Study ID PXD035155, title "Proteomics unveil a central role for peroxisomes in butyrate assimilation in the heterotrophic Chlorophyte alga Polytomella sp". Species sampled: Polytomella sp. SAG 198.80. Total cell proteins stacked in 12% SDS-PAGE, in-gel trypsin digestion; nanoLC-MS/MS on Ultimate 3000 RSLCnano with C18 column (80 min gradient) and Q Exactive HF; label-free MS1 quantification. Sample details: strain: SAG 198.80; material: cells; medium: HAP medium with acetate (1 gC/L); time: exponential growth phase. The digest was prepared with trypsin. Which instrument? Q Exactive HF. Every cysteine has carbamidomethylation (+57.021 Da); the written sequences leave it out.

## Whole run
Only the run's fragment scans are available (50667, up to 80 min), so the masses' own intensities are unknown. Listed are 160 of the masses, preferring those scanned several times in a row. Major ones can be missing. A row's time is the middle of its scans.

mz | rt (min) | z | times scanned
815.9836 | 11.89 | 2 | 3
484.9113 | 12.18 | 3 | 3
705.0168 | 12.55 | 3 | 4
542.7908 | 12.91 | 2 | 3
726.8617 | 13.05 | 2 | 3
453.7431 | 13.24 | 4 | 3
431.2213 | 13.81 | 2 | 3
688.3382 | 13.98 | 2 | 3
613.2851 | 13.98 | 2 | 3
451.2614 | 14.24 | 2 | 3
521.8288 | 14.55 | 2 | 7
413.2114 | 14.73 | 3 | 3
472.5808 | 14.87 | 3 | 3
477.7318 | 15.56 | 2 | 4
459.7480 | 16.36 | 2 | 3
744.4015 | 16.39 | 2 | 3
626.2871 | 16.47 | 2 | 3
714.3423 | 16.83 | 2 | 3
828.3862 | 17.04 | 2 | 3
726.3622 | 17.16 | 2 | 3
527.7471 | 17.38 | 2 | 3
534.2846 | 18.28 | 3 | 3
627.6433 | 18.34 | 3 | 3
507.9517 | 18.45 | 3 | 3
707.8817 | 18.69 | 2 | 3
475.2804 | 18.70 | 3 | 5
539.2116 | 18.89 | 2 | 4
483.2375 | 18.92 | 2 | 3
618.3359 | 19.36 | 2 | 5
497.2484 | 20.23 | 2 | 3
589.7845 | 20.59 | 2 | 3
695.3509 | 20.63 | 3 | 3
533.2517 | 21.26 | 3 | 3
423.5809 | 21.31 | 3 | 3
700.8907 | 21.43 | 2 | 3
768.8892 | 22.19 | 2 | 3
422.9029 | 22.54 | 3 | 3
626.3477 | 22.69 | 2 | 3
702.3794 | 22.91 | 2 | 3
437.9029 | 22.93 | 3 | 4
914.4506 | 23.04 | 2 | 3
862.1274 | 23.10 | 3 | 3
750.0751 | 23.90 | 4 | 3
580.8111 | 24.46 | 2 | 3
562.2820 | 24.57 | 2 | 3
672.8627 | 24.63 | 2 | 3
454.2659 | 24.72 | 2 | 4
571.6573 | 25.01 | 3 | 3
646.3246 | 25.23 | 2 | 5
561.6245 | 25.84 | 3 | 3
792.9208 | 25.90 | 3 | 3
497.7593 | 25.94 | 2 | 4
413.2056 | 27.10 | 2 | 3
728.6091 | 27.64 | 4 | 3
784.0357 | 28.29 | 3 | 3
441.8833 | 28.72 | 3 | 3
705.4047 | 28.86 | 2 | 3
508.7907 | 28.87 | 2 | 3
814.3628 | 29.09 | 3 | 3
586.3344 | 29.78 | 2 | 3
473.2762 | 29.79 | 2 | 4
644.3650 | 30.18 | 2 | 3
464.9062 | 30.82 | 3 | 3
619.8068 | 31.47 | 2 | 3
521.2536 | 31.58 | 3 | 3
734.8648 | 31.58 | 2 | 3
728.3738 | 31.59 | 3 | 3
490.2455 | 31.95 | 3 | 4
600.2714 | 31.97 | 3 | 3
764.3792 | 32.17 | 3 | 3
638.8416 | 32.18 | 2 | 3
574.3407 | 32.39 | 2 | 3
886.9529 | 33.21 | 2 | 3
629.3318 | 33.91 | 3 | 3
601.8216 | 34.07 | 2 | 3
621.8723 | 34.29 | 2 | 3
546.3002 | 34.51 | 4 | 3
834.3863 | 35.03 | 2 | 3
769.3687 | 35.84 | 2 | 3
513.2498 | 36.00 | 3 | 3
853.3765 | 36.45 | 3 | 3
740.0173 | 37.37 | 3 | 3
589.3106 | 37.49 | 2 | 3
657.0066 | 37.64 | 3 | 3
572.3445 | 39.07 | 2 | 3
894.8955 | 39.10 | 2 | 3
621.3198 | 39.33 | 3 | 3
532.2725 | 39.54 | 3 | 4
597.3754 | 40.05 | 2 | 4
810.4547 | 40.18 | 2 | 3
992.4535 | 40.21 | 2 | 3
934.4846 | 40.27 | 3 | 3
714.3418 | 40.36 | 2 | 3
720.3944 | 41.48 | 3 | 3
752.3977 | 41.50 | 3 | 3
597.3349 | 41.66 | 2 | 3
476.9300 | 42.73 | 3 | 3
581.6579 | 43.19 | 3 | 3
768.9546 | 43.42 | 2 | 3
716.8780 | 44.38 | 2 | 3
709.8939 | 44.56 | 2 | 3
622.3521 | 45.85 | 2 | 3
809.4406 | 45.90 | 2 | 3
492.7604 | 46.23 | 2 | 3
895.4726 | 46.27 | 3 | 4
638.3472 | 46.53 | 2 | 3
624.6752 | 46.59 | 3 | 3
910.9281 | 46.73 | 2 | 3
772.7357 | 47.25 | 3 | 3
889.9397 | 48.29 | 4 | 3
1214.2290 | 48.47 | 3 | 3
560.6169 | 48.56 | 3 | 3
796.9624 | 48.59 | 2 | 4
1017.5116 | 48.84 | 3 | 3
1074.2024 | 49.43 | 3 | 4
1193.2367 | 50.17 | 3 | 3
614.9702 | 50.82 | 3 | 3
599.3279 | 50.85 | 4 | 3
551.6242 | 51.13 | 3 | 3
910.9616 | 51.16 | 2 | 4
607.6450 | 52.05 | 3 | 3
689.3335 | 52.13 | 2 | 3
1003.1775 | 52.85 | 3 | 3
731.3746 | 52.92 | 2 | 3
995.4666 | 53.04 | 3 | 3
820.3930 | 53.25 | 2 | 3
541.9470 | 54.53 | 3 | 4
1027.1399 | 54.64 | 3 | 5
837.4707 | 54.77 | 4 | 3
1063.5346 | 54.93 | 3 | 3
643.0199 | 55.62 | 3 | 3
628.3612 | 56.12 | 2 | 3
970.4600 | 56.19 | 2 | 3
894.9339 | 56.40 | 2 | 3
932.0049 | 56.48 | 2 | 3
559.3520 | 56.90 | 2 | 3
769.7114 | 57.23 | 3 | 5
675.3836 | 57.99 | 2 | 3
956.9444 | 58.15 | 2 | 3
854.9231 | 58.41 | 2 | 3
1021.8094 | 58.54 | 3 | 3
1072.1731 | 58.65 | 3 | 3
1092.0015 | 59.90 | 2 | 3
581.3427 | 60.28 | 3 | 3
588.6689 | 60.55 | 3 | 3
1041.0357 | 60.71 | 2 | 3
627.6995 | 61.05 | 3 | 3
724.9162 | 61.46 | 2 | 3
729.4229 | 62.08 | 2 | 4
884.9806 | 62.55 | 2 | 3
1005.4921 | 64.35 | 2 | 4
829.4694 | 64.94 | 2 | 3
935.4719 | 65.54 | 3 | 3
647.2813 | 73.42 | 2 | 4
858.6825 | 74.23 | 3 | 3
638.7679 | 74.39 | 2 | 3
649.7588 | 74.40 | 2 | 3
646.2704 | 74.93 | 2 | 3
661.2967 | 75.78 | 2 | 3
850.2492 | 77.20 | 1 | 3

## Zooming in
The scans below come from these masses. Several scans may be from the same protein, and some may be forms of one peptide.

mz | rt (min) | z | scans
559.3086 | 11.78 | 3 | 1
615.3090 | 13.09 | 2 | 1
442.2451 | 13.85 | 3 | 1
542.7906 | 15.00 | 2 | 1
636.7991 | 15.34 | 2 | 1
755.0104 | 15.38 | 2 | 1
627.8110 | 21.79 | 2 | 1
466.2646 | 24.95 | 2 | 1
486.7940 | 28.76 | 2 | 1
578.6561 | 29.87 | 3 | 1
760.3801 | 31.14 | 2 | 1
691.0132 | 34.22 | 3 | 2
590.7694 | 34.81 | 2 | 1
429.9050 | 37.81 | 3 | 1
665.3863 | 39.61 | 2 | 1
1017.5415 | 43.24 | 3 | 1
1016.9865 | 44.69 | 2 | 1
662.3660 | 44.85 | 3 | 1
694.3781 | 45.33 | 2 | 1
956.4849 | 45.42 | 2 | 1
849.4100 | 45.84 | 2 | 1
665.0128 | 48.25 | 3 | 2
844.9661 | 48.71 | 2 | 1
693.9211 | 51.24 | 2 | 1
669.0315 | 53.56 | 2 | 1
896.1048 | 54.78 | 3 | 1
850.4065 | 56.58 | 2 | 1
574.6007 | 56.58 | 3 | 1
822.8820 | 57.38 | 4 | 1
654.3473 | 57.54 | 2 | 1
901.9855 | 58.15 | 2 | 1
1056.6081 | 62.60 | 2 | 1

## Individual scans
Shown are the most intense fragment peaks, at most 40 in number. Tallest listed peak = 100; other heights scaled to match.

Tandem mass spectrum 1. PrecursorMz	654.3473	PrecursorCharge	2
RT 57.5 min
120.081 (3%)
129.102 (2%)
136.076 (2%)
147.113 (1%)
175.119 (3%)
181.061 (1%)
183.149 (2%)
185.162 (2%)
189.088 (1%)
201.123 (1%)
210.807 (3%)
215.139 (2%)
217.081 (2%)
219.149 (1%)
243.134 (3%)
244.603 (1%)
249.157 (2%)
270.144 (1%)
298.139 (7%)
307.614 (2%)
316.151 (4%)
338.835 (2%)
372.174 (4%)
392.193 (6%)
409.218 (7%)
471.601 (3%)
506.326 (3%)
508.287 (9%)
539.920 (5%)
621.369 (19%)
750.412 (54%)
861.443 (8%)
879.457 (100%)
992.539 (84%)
What each peak is: 175.119 = y1, 409.218 = y3, 508.287 = y4, 621.369 = y5, 750.412 = y6, 879.457 = y7, 992.539 = y8, 217.081 = b2, 316.151 = b3, 392.193 = y3-17, 861.443 = y7-18, 298.139 = b3-18, 189.088 = a2, 215.139 = LE-28 internal, 243.134 = LE internal, 372.174 = LEE internal, 120.081 = imm(F)
Sequence: ESVLEELVSFR
Match probability: 0.99
Source protein: Kinesin-like protein (PPAR00522_LOCUS1049, A0A7S0UKA2, Polytomella parva)

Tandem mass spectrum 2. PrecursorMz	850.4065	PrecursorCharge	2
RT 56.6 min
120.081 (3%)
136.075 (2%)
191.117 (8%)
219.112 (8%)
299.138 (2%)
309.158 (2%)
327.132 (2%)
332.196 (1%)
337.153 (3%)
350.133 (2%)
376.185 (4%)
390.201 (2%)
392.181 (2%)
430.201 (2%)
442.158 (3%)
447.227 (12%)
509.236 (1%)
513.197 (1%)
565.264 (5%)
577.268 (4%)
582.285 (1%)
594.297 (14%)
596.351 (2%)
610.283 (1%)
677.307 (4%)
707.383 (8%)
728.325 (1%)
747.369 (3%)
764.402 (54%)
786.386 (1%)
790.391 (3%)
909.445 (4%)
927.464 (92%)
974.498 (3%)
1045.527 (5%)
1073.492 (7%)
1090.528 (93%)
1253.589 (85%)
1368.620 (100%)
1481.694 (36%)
What each peak is: 594.297 = y5, 707.383 = y6, 764.402 = y7, 927.464 = y8, 1090.528 = y9, 1368.620 = y11, 1481.694 = y12, 219.112 = b2, 332.196 = b3, 447.227 = b4, 610.283 = b5, 1253.589 = b10, 430.201 = y4-17, 577.268 = y5-17, 747.369 = y7-17, 909.445 = y8-18, 1073.492 = y9-17, 191.117 = a2, 299.138 = YY-28 internal, 327.132 = YY internal, 376.185 = FLD internal, 392.181 = LDY internal, 442.158 = DYY internal, 120.081 = imm(F), 136.075 = imm(Y)
Sequence: AFLDYYYGLFGTNR
Match probability: 0.99
Source protein: NTF2-related export protein (PPAR00522_LOCUS16793, A0A7S0V9N3, Polytomella parva)

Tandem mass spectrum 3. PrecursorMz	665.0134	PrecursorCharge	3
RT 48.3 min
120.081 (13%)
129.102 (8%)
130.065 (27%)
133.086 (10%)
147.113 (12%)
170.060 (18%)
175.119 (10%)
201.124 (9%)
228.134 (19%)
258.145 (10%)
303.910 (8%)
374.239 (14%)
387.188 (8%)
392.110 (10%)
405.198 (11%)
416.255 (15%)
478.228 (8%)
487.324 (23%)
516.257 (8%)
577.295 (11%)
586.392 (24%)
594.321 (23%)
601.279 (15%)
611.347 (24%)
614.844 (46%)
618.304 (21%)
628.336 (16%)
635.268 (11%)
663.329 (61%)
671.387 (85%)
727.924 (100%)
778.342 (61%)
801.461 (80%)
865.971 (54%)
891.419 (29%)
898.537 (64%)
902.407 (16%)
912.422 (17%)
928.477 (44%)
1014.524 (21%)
What each peak is: no assignments
Sequence: none found

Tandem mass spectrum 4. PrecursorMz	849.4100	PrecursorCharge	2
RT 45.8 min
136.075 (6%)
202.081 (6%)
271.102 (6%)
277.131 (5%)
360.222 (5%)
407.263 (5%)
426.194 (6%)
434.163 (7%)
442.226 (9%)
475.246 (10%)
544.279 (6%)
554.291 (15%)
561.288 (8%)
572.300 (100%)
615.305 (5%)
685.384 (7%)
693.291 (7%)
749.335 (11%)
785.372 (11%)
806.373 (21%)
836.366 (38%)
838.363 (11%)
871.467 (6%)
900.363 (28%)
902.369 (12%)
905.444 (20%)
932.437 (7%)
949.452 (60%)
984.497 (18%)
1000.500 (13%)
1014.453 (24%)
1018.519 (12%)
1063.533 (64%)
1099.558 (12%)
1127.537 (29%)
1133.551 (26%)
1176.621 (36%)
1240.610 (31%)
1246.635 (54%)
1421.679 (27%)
What each peak is: 693.291 = y6, 806.373 = y7, 905.444 = y8, 1018.519 = y9, 1133.551 = y10, 1246.635 = y11, 615.305 = y11-17(2+), 136.075 = imm(Y)
Sequence: TGYELDLVLMGQSDR picked at isotope +1
Match probability: 0.90
Source protein: Ubiquinol-cytochrome c chaperone domain-containing protein (PPAR00522_LOCUS22799, A0A7S0VNT8, Polytomella parva)

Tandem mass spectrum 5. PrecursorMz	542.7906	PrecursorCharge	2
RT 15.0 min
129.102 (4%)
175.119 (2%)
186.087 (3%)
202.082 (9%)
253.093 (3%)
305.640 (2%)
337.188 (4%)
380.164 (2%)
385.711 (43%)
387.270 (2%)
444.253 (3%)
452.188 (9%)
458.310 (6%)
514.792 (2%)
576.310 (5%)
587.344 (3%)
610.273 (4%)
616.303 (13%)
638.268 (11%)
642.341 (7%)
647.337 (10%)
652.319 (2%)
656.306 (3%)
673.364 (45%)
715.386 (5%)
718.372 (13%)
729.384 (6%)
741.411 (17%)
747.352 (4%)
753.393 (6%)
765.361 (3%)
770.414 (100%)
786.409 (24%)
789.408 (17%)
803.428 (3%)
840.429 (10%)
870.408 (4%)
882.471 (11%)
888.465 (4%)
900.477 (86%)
What each peak is: 175.119 = y1, 444.253 = y4, 616.303 = y6, 729.384 = y7, 786.409 = y8, 186.087 = b2, 882.471 = y9-17
Sequence: GQLGLGDTAPR
Match probability: 0.85
Other possibilities: something else - 0.15
Source protein: Uncharacterized protein (PPAR00522_LOCUS21789, A0A7S0YX36, Polytomella parva)

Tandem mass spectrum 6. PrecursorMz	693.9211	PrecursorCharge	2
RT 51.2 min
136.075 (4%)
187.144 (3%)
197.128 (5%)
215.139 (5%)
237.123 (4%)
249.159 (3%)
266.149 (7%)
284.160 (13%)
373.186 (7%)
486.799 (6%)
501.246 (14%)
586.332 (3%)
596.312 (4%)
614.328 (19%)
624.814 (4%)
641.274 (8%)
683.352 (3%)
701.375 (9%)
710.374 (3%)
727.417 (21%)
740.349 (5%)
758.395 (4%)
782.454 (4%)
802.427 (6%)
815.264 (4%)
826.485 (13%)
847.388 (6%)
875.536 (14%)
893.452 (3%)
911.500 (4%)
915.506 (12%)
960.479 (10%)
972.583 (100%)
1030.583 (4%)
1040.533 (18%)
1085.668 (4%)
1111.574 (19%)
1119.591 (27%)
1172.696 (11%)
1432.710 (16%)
What each peak is: 875.536 = y7, 972.583 = y8, 486.799 = y8(2+), 1085.668 = y9, 1172.696 = y10, 215.139 = b2, 915.506 = b8, 197.128 = b2-18, 284.160 = b3-18, 187.144 = a2, 373.186 = PFQ internal, 501.246 = PFQQ internal, 614.328 = PFQQL internal, 727.417 = PFQQLL internal
Sequence: LTSLPFQQLLVK
Match probability: 0.90
Source protein: NTF2-related export protein (PPAR00522_LOCUS16793, A0A7S0V9N3, Polytomella parva)

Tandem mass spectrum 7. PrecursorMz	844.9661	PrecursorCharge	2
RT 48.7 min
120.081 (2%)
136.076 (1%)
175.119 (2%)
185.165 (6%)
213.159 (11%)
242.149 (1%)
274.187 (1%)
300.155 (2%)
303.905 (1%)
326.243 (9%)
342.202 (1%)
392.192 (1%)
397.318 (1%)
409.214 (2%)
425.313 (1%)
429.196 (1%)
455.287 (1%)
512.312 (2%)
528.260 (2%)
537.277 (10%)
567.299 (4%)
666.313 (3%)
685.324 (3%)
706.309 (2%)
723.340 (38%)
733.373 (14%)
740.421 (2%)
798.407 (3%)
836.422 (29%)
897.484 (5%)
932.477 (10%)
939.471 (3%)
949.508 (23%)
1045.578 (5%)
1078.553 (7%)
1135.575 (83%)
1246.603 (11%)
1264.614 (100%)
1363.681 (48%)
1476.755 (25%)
What each peak is: 175.119 = y1, 409.214 = y3, 537.277 = y5, 666.313 = y6, 723.340 = y7, 836.422 = y8, 949.508 = y9, 1078.553 = y10, 1135.575 = y11, 1264.614 = y12, 1363.681 = y13, 1476.755 = y14, 213.159 = b2, 326.243 = b3, 425.313 = b4, 740.421 = b7, 392.192 = y3-17, 706.309 = y7-17, 932.477 = y9-17, 1246.603 = y12-18, 185.165 = a2, 397.318 = a4, 300.155 = GEL internal, 342.202 = LVE internal, 429.196 = EGEL internal, 120.081 = imm(F)
Sequence: LVLVEGELLGEGAFSR
Match probability: 0.99
Source protein: cGMP-dependent protein kinase (PPAR00522_LOCUS3358, A0A7S0USJ8, Polytomella parva)

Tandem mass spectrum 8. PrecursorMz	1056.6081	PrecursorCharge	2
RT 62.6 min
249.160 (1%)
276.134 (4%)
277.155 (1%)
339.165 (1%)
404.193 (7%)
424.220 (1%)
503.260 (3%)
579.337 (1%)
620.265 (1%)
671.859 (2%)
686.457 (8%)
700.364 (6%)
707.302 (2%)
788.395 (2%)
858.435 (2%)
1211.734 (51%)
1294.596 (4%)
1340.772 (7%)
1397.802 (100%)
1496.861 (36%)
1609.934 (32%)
What each peak is: 686.457 = y6, 1211.734 = y11, 1340.772 = y12, 1397.802 = y13, 1496.861 = y14, 1609.934 = y15, 276.134 = b2, 404.193 = b3, 503.260 = b4
Sequence: FQQVLVGEPTVLDTIAILR
Match probability: 0.90
Source protein: Clp R domain-containing protein (PPAR00522_LOCUS7673, A0A7S0V0Q9, Polytomella parva)

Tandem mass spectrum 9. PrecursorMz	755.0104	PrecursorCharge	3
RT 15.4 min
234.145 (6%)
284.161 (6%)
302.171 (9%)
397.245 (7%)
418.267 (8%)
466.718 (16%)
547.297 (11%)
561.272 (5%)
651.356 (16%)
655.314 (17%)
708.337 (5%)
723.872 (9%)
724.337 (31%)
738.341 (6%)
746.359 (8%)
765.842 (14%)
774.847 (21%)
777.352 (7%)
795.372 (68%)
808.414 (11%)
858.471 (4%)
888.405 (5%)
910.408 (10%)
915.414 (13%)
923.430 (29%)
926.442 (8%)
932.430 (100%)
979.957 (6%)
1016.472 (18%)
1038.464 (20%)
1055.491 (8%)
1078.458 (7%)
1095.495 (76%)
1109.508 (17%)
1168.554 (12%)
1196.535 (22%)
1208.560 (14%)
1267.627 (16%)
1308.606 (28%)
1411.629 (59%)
What each peak is: 234.145 = y2, 418.267 = y4, 808.414 = y7, 923.430 = y8, 1038.464 = y9, 1109.508 = y10, 1196.535 = y11, 1411.629 = y13, 774.847 = y14(2+), 888.405 = y16(2+), 1016.472 = y19(2+), 765.842 = y14-18(2+), 915.414 = y17-17(2+)
Sequence: GSSGQANIHSQSADDNFEALSK
Match probability: 0.99
Source protein: Clp R domain-containing protein (PPAR00522_LOCUS7673, A0A7S0V0Q9, Polytomella parva)

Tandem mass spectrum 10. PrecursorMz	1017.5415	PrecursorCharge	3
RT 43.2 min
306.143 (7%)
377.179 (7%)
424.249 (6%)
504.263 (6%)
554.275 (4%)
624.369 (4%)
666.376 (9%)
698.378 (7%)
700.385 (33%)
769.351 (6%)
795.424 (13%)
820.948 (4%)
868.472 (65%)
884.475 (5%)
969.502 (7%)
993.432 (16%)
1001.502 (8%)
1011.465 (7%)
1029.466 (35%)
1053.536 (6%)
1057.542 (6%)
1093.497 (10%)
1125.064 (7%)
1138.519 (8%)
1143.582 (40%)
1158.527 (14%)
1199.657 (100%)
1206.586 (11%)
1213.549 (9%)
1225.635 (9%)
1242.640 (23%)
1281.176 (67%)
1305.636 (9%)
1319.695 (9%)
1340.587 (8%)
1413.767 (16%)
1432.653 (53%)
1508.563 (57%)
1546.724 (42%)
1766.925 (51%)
What each peak is: 504.263 = y4, 700.385 = y6, 868.472 = y8, 969.502 = y9, 1143.582 = y11, 1242.640 = y12, 1766.925 = y17, 1281.176 = y24(2+), 1225.635 = y12-17, 698.378 = y14-17(2+), 1125.064 = y21-17(2+), 306.143 = SFA internal, 424.249 = PVVQ internal, 554.275 = PVVEE internal, 624.369 = PKEAVV internal, 666.376 = PVVQLE internal
Sequence: AISFAPVVQLEEPKEAVVSSTPAPVVEEK
Match probability: 0.90
Source protein: Uncharacterized protein (PPAR00522_LOCUS2988, A0A7S0UQL8, Polytomella parva)

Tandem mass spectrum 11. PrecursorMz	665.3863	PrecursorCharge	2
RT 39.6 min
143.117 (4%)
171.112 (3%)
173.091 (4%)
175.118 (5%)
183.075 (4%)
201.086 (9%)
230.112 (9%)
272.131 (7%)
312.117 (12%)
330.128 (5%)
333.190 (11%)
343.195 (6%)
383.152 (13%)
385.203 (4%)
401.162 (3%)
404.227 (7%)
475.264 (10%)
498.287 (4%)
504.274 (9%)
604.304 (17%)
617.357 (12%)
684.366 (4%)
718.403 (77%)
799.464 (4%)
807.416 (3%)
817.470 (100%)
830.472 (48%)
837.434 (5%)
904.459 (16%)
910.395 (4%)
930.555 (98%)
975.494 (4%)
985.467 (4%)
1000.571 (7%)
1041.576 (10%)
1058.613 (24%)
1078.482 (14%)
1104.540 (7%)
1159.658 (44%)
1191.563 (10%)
What each peak is: 175.118 = y1, 504.274 = y4, 617.357 = y5, 718.403 = y6, 817.470 = y7, 930.555 = y8, 1058.613 = y9, 1159.658 = y10, 171.112 = b2, 272.131 = y2-18, 799.464 = y7-18, 1041.576 = y9-17, 143.117 = a2, 230.112 = TQ internal, 343.195 = TQL internal
Sequence: AVTQLVTLTLDR
Match probability: 0.99
Source protein: cGMP-dependent protein kinase (PPAR00522_LOCUS3358, A0A7S0USJ8, Polytomella parva)
Likely co-fragmented peptide: EAEAVLIEAAWK, charge 2, m/z 665.35; its peaks: 201.086 = b2, 330.128 = b3, 333.190 = y2, 401.162 = b4, 404.227 = y3, 475.264 = y4, 604.304 = y5, 830.472 = y7, 1000.571 = y9

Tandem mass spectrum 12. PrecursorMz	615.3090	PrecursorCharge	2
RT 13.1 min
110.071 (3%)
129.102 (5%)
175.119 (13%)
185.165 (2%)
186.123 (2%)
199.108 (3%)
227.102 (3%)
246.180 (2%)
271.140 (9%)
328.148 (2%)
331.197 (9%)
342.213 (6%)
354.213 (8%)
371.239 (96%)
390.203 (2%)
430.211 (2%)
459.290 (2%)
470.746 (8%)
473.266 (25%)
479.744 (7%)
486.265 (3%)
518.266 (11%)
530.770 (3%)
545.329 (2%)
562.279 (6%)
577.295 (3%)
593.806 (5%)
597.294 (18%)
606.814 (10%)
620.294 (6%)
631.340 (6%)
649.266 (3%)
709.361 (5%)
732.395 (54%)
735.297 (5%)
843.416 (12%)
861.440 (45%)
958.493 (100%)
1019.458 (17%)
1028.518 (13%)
What each peak is: 175.119 = y1, 390.203 = y3, 518.266 = y4, 631.340 = y5, 732.395 = y6, 861.440 = y7, 958.493 = y8, 479.744 = y8(2+), 843.416 = y7-18, 470.746 = y8-18(2+), 199.108 = PE-28 internal, 227.102 = PE internal, 328.148 = PET internal
Sequence: GDVPETLQNTR
Match probability: 0.99
Source protein: Clp R domain-containing protein (PPAR00522_LOCUS7673, A0A7S0V0Q9, Polytomella parva)

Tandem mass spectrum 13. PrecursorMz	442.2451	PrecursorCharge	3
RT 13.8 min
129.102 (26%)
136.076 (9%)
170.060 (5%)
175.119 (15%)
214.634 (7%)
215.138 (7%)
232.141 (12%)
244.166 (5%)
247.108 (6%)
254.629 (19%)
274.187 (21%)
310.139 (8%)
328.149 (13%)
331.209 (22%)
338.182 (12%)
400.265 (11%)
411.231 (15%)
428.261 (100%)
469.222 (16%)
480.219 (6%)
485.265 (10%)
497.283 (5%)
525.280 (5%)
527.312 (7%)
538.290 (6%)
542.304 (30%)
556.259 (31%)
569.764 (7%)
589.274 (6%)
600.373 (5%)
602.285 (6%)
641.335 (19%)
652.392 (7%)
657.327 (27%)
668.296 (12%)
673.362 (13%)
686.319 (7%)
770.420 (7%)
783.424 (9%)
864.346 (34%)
What each peak is: 175.119 = y1, 232.141 = y2, 331.209 = y3, 428.261 = y4, 214.634 = y4(2+), 542.304 = y5, 657.327 = y6, 770.420 = y7, 783.424 = b7, 411.231 = y4-17, 525.280 = y5-17, 538.290 = b5-17, 310.139 = PTE-18 internal, 328.149 = PTE internal, 556.259 = PTELD internal
Sequence: KVPTELDNPVGR
Match probability: 0.99
Source protein: Ubiquinol-cytochrome c chaperone domain-containing protein (PPAR00522_LOCUS22799, A0A7S0VNT8, Polytomella parva)

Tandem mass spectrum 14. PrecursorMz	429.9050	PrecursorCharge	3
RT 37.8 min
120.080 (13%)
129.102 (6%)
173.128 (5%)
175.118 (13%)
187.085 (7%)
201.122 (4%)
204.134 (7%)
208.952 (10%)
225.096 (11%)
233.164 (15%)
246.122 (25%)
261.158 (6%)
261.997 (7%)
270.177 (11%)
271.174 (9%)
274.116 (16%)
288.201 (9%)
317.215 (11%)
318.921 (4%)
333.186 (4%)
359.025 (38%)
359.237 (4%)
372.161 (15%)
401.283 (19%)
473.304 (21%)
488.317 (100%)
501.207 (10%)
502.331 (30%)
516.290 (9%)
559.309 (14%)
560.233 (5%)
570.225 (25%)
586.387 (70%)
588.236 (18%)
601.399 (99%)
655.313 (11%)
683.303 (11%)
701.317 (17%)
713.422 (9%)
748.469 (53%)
What each peak is: 175.118 = y1, 288.201 = y2, 401.283 = y3, 488.317 = y4, 225.096 = b2, 372.161 = b3, 501.207 = b4, 588.236 = b5, 701.317 = b6, 271.174 = y2-17, 570.225 = b5-18, 683.303 = b6-18, 120.080 = imm(F)
Sequence: SHFESLVSLIR
Match probability: 0.99
Source protein: Carbohydrate kinase PfkB domain-containing protein (PPAR00522_LOCUS1085, A0A7S0UNA7, Polytomella parva)

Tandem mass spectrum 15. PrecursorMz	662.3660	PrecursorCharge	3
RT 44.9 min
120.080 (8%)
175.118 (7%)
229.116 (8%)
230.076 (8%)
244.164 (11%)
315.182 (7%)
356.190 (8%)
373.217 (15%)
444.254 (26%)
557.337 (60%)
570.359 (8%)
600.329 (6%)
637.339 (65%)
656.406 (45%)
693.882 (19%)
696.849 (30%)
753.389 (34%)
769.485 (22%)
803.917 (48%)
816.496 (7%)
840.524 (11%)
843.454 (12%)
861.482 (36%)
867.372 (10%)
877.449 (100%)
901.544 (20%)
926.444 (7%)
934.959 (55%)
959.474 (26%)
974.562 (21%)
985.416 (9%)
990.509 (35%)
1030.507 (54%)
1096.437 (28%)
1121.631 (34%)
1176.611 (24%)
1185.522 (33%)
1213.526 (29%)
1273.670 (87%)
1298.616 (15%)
What each peak is: 244.164 = y2, 600.329 = y6, 843.454 = y8, 990.509 = y9, 1176.611 = y11, 1273.670 = y12, 637.339 = y12(2+), 693.882 = y13(2+), 120.080 = imm(F)
Sequence: TGLEVVLPSVFDKDAVAPK
Match probability: 0.90
Source protein: tRNA (guanine-N(7)-)-methyltransferase non-catalytic subunit (PPAR00522_LOCUS13096, A0A7S0V9T9, Polytomella parva)

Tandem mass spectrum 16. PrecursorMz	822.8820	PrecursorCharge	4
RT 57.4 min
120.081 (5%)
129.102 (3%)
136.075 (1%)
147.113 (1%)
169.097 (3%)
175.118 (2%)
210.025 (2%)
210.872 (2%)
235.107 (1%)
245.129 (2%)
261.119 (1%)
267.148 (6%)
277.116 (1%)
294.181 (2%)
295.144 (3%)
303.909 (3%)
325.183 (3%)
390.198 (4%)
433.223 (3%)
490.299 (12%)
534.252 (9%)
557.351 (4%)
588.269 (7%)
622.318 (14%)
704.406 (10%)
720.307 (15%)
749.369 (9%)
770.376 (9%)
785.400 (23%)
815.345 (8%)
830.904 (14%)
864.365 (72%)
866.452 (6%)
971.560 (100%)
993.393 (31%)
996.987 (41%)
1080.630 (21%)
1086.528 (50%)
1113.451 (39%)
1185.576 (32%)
What each peak is: 147.113 = y1, 390.198 = y4, 534.252 = y6, 720.307 = y8, 864.365 = y10, 993.393 = y11, 785.400 = b7, 749.369 = b13(2+), 830.904 = b14(2+), 996.987 = b18(2+), 129.102 = y1-18, 120.081 = imm(F), 136.075 = imm(Y)
Sequence: KLEDDALFESVIHYAFGGM(+15.99)GVEGSGEGSGGEK
Match probability: 0.90
Source protein: Carbohydrate kinase PfkB domain-containing protein (PPAR00522_LOCUS1085, A0A7S0UNA7, Polytomella parva)

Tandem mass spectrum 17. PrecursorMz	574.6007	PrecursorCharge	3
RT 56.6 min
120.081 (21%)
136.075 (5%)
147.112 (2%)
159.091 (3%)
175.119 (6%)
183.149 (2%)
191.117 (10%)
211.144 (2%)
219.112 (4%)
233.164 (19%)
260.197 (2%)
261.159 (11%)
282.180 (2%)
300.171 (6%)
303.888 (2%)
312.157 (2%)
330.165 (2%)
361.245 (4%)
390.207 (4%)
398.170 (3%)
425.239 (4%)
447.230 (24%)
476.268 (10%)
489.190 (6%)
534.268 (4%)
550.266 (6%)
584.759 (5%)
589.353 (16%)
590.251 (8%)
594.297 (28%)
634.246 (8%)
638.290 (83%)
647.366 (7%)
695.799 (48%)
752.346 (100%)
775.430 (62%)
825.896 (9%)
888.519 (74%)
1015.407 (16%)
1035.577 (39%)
What each peak is: 175.119 = y1, 390.207 = y3, 447.230 = y4, 594.297 = y5, 695.799 = y11(2+), 752.346 = y12(2+), 219.112 = b2, 1015.407 = b8, 191.117 = a2, 233.164 = FL-28 internal, 261.159 = FL internal, 398.170 = FLD(+21.98) internal, 120.081 = imm(F), 136.075 = imm(Y)
Sequence: AFLDYYYGLFGTNR and a sodium ion in place of a proton (+21.982 Da), position not fixed by the fragments
Match probability: 0.90
Source protein: NTF2-related export protein (PPAR00522_LOCUS16793, A0A7S0V9N3, Polytomella parva)

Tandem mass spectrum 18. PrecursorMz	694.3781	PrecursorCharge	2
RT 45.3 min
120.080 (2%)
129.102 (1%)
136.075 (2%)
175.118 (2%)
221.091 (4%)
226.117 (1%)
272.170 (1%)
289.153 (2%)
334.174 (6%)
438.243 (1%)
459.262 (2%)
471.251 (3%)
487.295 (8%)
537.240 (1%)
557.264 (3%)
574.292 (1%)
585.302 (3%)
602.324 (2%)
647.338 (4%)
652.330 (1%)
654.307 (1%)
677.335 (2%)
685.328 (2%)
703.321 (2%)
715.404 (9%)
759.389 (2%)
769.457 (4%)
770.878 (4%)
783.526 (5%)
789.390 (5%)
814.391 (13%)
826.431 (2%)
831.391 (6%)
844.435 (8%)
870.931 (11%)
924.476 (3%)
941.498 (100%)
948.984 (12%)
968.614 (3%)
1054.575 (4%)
What each peak is: 175.118 = y1, 487.295 = y4, 602.324 = y5, 715.404 = y6, 941.498 = y8, 471.251 = y8(2+), 1054.575 = y9, 221.091 = b2, 334.174 = b3, 826.431 = y7-18, 924.476 = y8-17, 654.307 = PEIDAQ internal, 136.075 = imm(Y)
Sequence: YGLLPEIDAQLR
Match probability: 0.99
Source protein: Clp R domain-containing protein (PPAR00522_LOCUS7673, A0A7S0V0Q9, Polytomella parva)

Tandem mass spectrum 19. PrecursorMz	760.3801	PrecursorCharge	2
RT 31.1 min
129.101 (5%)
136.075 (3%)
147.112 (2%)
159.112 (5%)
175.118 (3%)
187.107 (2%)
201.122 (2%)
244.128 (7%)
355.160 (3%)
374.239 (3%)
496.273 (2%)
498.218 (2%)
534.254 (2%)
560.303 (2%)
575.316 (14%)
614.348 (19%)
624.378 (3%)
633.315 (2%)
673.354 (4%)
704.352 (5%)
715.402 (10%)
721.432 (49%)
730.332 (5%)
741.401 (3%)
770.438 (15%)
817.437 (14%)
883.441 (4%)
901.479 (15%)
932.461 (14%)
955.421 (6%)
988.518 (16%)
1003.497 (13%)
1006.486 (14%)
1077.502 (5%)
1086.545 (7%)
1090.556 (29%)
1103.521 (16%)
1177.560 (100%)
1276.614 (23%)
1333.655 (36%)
What each peak is: 175.118 = y1, 575.316 = y5, 704.352 = y6, 817.437 = y7, 932.461 = y8, 1003.497 = y9, 1177.560 = y11, 1333.655 = y13, 187.107 = b2, 244.128 = b3, 159.112 = a2
Sequence: SVGVSSADLEALESR
Match probability: 0.99
Source protein: Uncharacterized protein (PPAR00522_LOCUS18327, A0A7S0VGK1, Polytomella parva)
Likely co-fragmented peptide: ASIYNAMPLEGVQK, charge 2, m/z 760.89; its peaks: 147.112 = y1, 374.239 = y3, 560.303 = y5, 770.438 = y7, 901.479 = y8

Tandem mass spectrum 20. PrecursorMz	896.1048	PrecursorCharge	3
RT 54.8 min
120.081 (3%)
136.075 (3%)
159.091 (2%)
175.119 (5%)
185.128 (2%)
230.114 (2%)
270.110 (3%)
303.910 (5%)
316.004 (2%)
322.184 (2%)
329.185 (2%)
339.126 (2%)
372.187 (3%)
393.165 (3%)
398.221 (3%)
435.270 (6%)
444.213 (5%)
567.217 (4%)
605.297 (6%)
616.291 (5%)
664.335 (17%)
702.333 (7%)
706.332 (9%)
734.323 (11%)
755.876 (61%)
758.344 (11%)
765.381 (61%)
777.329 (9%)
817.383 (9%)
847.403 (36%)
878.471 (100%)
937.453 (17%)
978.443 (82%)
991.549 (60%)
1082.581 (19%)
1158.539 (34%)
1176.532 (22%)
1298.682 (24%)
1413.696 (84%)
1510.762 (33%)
What each peak is: 175.119 = y1, 322.184 = y2, 435.270 = y3, 664.335 = y5, 765.381 = y6, 878.471 = y7, 991.549 = y8, 1298.682 = y11, 1413.696 = y12, 1510.762 = y13, 755.876 = y13(2+), 734.323 = b6, 847.403 = b7, 978.443 = b8, 1176.532 = b10, 1158.539 = b10-18, 758.344 = b14-17(2+), 120.081 = imm(F), 136.075 = imm(Y)
Sequence: FSQSFHLMPTPN(+0.98)GSYIITNDIFR
Match probability: 0.90
Source protein: NTF2-related export protein (PPAR00522_LOCUS16793, A0A7S0V9N3, Polytomella parva)

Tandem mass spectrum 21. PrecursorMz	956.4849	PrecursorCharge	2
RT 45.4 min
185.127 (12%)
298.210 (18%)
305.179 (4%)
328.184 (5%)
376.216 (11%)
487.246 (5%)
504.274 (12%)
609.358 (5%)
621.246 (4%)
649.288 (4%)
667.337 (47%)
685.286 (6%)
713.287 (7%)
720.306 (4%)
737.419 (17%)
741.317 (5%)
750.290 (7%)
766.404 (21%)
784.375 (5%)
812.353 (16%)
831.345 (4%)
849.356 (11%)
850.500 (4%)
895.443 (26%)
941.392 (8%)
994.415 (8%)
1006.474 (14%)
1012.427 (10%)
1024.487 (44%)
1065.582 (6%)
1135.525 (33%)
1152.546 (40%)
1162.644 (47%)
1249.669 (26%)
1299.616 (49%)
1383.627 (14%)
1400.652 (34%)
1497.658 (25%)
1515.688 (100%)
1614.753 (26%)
What each peak is: 305.179 = y3, 376.216 = y4, 504.274 = y5, 667.337 = y6, 766.404 = y7, 895.443 = y8, 1024.487 = y9, 1152.546 = y10, 1299.616 = y11, 1400.652 = y12, 1515.688 = y13, 1614.753 = y14, 185.127 = b2, 298.210 = b3, 487.246 = y5-17, 1006.474 = y9-18, 1135.525 = y10-17, 1383.627 = y12-17, 328.184 = LVD internal
Sequence: ALLVDTFQEEVYQAGTK
Match probability: 0.99
Source protein: cGMP-dependent protein kinase (PPAR00522_LOCUS3358, A0A7S0USJ8, Polytomella parva)

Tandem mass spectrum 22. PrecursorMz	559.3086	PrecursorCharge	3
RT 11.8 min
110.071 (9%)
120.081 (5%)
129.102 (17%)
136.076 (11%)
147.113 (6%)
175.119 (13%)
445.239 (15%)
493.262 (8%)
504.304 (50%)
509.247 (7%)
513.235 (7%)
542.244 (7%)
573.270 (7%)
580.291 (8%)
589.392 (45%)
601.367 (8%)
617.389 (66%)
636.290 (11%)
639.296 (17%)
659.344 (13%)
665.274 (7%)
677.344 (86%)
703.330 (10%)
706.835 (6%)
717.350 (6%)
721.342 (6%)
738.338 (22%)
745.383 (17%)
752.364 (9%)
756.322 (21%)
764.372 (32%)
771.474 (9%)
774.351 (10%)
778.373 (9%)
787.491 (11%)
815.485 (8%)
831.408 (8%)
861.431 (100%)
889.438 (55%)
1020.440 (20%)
What each peak is: 147.113 = y1, 493.262 = y5, 580.291 = y6, 677.344 = y7, 764.372 = y8, 861.431 = y9, 504.304 = b4, 617.389 = b5, 815.485 = b7, 129.102 = y1-18, 659.344 = y7-18, 175.119 = b3-18(2+), 589.392 = a5, 787.491 = a7, 110.071 = imm(H)
Sequence: LRPHLPTPSPSSATSK
Match probability: 0.99
Source protein: Uncharacterized protein (PPAR00522_LOCUS5319, A0A7S0YCN0, Polytomella parva)

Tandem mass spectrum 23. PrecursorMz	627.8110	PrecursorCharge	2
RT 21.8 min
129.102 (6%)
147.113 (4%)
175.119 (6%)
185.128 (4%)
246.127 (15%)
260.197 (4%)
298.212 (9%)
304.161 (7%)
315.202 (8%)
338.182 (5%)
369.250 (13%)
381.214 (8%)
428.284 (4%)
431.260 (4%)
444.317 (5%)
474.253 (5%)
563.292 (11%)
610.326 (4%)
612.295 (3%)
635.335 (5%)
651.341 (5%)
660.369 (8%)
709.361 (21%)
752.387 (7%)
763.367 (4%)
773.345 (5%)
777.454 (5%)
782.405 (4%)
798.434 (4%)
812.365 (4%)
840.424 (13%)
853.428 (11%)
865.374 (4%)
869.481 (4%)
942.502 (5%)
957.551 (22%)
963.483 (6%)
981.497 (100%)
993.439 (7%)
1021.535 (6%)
What each peak is: 175.119 = y1, 338.182 = y2, 651.341 = y5, 752.387 = y6, 853.428 = y7, 981.497 = y9, 963.483 = y9-18, 246.127 = a2, 185.128 = LA internal
Sequence: CIGATTLAEYR
Match probability: 0.99
Source protein: Clp R domain-containing protein (PPAR00522_LOCUS7673, A0A7S0V0Q9, Polytomella parva)

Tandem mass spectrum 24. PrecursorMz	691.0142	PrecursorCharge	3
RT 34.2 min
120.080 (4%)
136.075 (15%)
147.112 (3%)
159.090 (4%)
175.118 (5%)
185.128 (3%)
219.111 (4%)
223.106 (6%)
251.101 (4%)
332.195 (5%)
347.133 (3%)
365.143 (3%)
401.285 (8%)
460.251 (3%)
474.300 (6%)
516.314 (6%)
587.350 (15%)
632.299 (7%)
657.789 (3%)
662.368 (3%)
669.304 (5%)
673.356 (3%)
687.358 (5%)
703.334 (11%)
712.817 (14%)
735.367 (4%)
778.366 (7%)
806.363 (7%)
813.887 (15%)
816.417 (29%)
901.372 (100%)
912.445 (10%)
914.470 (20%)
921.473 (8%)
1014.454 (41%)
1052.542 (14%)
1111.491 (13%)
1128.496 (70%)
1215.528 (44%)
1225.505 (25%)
What each peak is: 175.118 = y1, 460.251 = y4, 632.299 = y6, 703.334 = y7, 816.417 = y8, 1052.542 = y10, 778.366 = y16(2+), 813.887 = y17(2+), 185.128 = b2, 332.195 = b3, 516.314 = b5, 120.080 = imm(F)
Sequence: IAFIAGGSAACHVLAGDVEGR
Match probability: 0.99
Source protein: Uncharacterized protein (PPAR00522_LOCUS21789, A0A7S0YX36, Polytomella parva)

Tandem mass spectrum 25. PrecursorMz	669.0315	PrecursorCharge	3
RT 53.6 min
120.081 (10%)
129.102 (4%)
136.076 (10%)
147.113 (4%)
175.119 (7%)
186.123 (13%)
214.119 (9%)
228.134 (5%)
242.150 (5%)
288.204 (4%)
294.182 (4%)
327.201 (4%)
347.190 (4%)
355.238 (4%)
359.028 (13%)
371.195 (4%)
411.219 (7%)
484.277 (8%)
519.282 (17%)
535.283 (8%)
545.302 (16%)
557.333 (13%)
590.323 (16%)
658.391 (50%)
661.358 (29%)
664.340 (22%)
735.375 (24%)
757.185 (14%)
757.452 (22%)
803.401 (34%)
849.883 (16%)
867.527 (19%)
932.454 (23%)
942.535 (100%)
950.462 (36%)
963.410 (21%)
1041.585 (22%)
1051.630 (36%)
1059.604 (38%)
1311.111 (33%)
What each peak is: 175.119 = y1, 288.204 = y2, 545.302 = y4, 658.391 = y5, 757.452 = y6, 942.535 = y8, 664.340 = b6, 735.375 = b7, 950.462 = b9, 932.454 = b9-18, 228.134 = NI internal, 242.150 = QL internal, 371.195 = LQE internal, 484.277 = LQEL internal
Sequence: VAHENIASQLGQVLQELR
Match probability: 0.99
Source protein: Phospholipid-transporting ATPase (PPAR00522_LOCUS22669, A0A7S0VNA4, Polytomella parva)

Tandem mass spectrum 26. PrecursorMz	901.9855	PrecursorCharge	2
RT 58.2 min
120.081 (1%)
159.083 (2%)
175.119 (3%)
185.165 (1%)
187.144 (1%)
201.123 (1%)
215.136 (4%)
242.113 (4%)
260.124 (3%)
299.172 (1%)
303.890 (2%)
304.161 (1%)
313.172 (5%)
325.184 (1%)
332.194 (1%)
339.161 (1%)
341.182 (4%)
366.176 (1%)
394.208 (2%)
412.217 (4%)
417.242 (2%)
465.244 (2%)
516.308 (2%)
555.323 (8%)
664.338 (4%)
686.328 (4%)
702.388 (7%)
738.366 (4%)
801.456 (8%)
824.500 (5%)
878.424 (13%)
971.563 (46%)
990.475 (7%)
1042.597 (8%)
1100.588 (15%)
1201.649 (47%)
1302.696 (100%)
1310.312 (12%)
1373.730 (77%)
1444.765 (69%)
What each peak is: 175.119 = y1, 304.161 = y2, 417.242 = y3, 516.308 = y4, 702.388 = y5, 801.456 = y6, 971.563 = y8, 1100.588 = y9, 1201.649 = y10, 1302.696 = y11, 1373.730 = y12, 1444.765 = y13, 260.124 = b3, 242.113 = b3-18, 341.182 = b4-18, 412.217 = b5-18, 201.123 = TV internal
Sequence: SATVAATTEAVVWVLER
Match probability: 0.99
Source protein: cGMP-dependent protein kinase (PPAR00522_LOCUS3358, A0A7S0USJ8, Polytomella parva)

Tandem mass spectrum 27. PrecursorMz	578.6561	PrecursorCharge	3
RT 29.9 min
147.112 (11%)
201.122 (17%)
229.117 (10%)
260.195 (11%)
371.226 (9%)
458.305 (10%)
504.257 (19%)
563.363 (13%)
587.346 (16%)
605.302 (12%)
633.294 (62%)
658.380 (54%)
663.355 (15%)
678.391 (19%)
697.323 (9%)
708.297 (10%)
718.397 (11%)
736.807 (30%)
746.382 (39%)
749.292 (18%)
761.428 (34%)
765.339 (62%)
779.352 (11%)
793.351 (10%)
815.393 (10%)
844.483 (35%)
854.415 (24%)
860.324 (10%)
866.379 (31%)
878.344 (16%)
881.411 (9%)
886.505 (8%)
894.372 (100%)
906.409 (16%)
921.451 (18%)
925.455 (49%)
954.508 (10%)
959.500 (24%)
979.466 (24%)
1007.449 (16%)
What each peak is: 458.305 = y4, 587.346 = y5, 658.380 = y6, 844.483 = y8, 663.355 = b7, 504.257 = b5-17, 959.500 = b10-18
Sequence: VVGQHAAVQSVAEAVLR
Match probability: 0.90
Source protein: Clp R domain-containing protein (PPAR00522_LOCUS7673, A0A7S0V0Q9, Polytomella parva)

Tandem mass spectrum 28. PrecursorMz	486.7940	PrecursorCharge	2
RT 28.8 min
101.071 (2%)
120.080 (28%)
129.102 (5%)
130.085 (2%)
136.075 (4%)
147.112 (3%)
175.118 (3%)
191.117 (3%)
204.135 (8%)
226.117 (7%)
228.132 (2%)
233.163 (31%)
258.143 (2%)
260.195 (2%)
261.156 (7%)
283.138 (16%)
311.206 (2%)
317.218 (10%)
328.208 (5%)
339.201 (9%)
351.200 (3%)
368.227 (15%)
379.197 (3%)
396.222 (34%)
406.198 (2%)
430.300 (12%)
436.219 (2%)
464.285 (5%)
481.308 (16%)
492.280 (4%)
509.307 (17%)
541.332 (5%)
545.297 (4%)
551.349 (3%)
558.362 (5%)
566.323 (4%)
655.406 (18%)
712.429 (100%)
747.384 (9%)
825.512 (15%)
What each peak is: 147.112 = y1, 204.135 = y2, 317.218 = y3, 430.300 = y4, 558.362 = y5, 655.406 = y6, 328.208 = y6(2+), 712.429 = y7, 825.512 = y8, 261.156 = b2, 129.102 = y1-18, 130.085 = y1-17, 541.332 = y5-17, 233.163 = a2, 226.117 = PQ internal, 283.138 = GPQ internal, 339.201 = PQI internal, 396.222 = LGPQ internal, 509.307 = PQIIG internal, 101.071 = imm(Q), 120.080 = imm(F)
Sequence: FLGPQIIGK
Match probability: 0.99
Source protein: NTF2-related export protein (PPAR00522_LOCUS16793, A0A7S0V9N3, Polytomella parva)

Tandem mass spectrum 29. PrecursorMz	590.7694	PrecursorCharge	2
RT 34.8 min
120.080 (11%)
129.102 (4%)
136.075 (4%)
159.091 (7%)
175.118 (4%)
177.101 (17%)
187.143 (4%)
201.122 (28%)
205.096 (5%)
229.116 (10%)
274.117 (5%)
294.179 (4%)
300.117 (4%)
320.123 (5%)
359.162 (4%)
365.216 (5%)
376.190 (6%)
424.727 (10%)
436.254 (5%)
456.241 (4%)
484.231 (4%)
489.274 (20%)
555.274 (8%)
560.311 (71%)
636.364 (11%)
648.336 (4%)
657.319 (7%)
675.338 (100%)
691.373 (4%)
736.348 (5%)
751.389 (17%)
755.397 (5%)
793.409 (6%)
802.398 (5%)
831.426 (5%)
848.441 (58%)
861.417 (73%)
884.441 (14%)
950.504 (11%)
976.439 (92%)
What each peak is: 175.118 = y1, 376.190 = y3, 489.274 = y4, 560.311 = y5, 675.338 = y6, 861.417 = y7, 976.439 = y8, 205.096 = b2, 320.123 = b3, 359.162 = y3-17, 177.101 = a2, 120.080 = imm(F), 159.091 = imm(W)
Sequence: GFDWDALNSR
Match probability: 0.99
Source protein: cGMP-dependent protein kinase (PPAR00522_LOCUS3358, A0A7S0USJ8, Polytomella parva)

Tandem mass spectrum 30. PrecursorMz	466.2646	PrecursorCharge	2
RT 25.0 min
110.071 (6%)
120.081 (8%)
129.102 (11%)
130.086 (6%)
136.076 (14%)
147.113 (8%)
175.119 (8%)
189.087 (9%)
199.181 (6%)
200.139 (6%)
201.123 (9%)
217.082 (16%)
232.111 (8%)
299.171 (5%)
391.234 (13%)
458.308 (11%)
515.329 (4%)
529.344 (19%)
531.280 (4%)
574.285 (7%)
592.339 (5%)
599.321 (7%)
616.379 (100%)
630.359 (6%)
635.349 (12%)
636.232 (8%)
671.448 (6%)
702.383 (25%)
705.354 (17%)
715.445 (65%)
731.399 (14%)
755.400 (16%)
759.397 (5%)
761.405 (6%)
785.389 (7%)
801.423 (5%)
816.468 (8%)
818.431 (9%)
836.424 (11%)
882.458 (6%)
What each peak is: no assignments
Sequence: unidentified

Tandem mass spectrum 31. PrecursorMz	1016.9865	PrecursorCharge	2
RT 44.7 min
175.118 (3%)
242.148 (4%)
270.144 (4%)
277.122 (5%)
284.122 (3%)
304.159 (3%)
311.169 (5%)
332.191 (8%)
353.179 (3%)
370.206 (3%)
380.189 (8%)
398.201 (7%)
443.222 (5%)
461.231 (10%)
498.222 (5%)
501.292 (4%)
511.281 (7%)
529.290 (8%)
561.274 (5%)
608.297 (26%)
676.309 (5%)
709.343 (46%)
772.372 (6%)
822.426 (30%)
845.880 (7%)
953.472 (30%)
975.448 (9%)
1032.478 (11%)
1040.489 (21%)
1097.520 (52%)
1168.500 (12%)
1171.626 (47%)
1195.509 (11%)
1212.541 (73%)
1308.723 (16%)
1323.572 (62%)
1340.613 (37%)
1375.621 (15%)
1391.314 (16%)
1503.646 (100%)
What each peak is: 332.191 = y3, 461.231 = y4, 608.297 = y5, 709.343 = y6, 822.426 = y7, 953.472 = y8, 1040.489 = y9, 1097.520 = y10, 1212.541 = y11, 1340.613 = y12, 1503.646 = y13, 242.148 = b3, 529.290 = b6, 443.222 = y4-18, 1195.509 = y11-17, 1323.572 = y12-17, 311.169 = b4-18, 398.201 = b5-18, 511.281 = b6-18, 975.448 = b10-17
Sequence: AGLSSLYQDGSMLTFEGQK picked at isotope +1
Match probability: 0.99
Source protein: NTF2-related export protein (PPAR00522_LOCUS16793, A0A7S0V9N3, Polytomella parva)

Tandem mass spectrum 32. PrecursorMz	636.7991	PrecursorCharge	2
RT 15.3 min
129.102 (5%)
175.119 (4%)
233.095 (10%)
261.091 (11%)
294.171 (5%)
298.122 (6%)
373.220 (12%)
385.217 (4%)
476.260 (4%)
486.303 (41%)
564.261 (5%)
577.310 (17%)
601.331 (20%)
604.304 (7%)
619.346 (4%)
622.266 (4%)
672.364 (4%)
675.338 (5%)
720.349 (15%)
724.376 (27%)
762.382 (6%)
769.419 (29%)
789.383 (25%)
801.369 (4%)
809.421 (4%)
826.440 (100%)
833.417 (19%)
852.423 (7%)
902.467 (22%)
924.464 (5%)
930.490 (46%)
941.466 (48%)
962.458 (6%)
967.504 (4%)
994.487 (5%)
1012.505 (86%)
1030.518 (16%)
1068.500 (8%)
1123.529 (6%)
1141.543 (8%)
What each peak is: 175.119 = y1, 373.220 = y3, 486.303 = y4, 601.331 = y5, 672.364 = y6, 769.419 = y7, 385.217 = y7(2+), 826.440 = y8, 941.466 = y9, 1012.505 = y10, 1141.543 = y11, 261.091 = b2, 809.421 = y8-17, 994.487 = y10-18, 1123.529 = y11-18, 233.095 = a2
Sequence: MEADGPADLPTR
Match probability: 0.99
Source protein: cGMP-dependent protein kinase (PPAR00522_LOCUS3358, A0A7S0USJ8, Polytomella parva)

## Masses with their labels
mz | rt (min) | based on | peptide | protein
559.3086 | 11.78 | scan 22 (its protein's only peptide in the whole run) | LRPHLPTPSPSSATSK | Uncharacterized protein (A0A7S0YCN0) (rests on one peptide)
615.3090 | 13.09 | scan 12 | GDVPETLQNTR | Clp R domain-containing protein (A0A7S0V0Q9)
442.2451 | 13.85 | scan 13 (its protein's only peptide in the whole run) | KVPTELDNPVGR | Ubiquinol-cytochrome c chaperone domain-containing protein (A0A7S0VNT8) (rests on one peptide)
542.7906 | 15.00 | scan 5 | GQLGLGDTAPR | Uncharacterized protein (A0A7S0YX36)
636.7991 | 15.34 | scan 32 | MEADGPADLPTR | cGMP-dependent protein kinase (A0A7S0USJ8)
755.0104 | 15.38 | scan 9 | GSSGQANIHSQSADDNFEALSK | Clp R domain-containing protein (A0A7S0V0Q9)
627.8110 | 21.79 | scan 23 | CIGATTLAEYR | Clp R domain-containing protein (A0A7S0V0Q9)
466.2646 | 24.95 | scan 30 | unassigned | -
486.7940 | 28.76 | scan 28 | FLGPQIIGK | NTF2-related export protein (A0A7S0V9N3)
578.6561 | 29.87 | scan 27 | VVGQHAAVQSVAEAVLR | Clp R domain-containing protein (A0A7S0V0Q9)
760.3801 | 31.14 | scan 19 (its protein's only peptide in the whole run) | SVGVSSADLEALESR | Uncharacterized protein (A0A7S0VGK1) (rests on one peptide)
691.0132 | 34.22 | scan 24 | IAFIAGGSAACHVLAGDVEGR | Uncharacterized protein (A0A7S0YX36)
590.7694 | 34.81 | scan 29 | GFDWDALNSR | cGMP-dependent protein kinase (A0A7S0USJ8)
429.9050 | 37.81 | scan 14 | SHFESLVSLIR | Carbohydrate kinase PfkB domain-containing protein (A0A7S0UNA7)
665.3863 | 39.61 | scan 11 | AVTQLVTLTLDR | cGMP-dependent protein kinase (A0A7S0USJ8)
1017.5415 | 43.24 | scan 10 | AISFAPVVQLEEPKEAVVSSTPAPVVEEK | Uncharacterized protein (A0A7S0UQL8)
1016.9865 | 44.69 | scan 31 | AGLSSLYQDGSMLTFEGQK picked at isotope +1 | NTF2-related export protein (A0A7S0V9N3)
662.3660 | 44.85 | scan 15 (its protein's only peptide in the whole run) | TGLEVVLPSVFDKDAVAPK | tRNA (guanine-N(7)-)-methyltransferase non-catalytic subunit (A0A7S0V9T9) (rests on one peptide)
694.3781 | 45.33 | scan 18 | YGLLPEIDAQLR | Clp R domain-containing protein (A0A7S0V0Q9)
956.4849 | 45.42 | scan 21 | ALLVDTFQEEVYQAGTK | cGMP-dependent protein kinase (A0A7S0USJ8)
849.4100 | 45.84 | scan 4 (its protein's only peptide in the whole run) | TGYELDLVLMGQSDR picked at isotope +1 | Ubiquinol-cytochrome c chaperone domain-containing protein (A0A7S0VNT8) (rests on one peptide)
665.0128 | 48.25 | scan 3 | unassigned | -
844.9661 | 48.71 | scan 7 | LVLVEGELLGEGAFSR | cGMP-dependent protein kinase (A0A7S0USJ8)
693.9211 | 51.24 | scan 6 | LTSLPFQQLLVK | NTF2-related export protein (A0A7S0V9N3)
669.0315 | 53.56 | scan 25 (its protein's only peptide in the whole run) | VAHENIASQLGQVLQELR | Phospholipid-transporting ATPase (A0A7S0VNA4) (rests on one peptide)
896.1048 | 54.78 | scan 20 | FSQSFHLMPTPN(+0.98)GSYIITNDIFR | NTF2-related export protein (A0A7S0V9N3)
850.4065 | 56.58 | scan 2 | AFLDYYYGLFGTNR | NTF2-related export protein (A0A7S0V9N3)
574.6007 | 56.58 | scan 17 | AFLDYYYGLFGTNR and a sodium ion in place of a proton (+21.982 Da), position not fixed by the fragments | NTF2-related export protein (A0A7S0V9N3)
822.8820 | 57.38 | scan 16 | KLEDDALFESVIHYAFGGM(+15.99)GVEGSGEGSGGEK | Carbohydrate kinase PfkB domain-containing protein (A0A7S0UNA7)
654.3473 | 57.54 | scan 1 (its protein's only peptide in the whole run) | ESVLEELVSFR | Kinesin-like protein (A0A7S0UKA2) (rests on one peptide)
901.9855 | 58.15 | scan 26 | SATVAATTEAVVWVLER | cGMP-dependent protein kinase (A0A7S0USJ8)
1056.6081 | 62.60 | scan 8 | FQQVLVGEPTVLDTIAILR | Clp R domain-containing protein (A0A7S0V0Q9)

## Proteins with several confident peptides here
- Scans 2, 6, 17, 20, 28 and 31: 5 peptides of NTF2-related export protein (PPAR00522_LOCUS16793, A0A7S0V9N3, Polytomella parva). These scans cover residues 19-72 and 105-127 of its 131 residues.
- Scans 4 and 13: 2 peptides of Ubiquinol-cytochrome c chaperone domain-containing protein (PPAR00522_LOCUS22799, A0A7S0VNT8, Polytomella parva). These scans cover residues 99-110 and 223-237 of its 317 residues.
- Scans 5 and 24: 2 peptides of Uncharacterized protein (PPAR00522_LOCUS21789, A0A7S0YX36, Polytomella parva). These scans cover residues 54-74 and 84-94 of its 122 residues.
- Scans 7, 11, 21, 26, 29 and 32: 6 peptides of cGMP-dependent protein kinase (PPAR00522_LOCUS3358, A0A7S0USJ8, Polytomella parva). These scans cover residues 8-19, 148-164, 201-217, 271-282, 386-401 and 675-684 of its 732 residues.
- Scans 8, 9, 12, 18, 23 and 27: 6 peptides of Clp R domain-containing protein (PPAR00522_LOCUS7673, A0A7S0V0Q9, Polytomella parva). These scans cover residues 150-171, 232-242, 316-326, 339-357, 509-520 and 575-591 of its 644 residues.
- Scans 14 and 16: 2 peptides of Carbohydrate kinase PfkB domain-containing protein (PPAR00522_LOCUS1085, A0A7S0UNA7, Polytomella parva). These scans cover residues 195-205 and 261-292 of its 399 residues.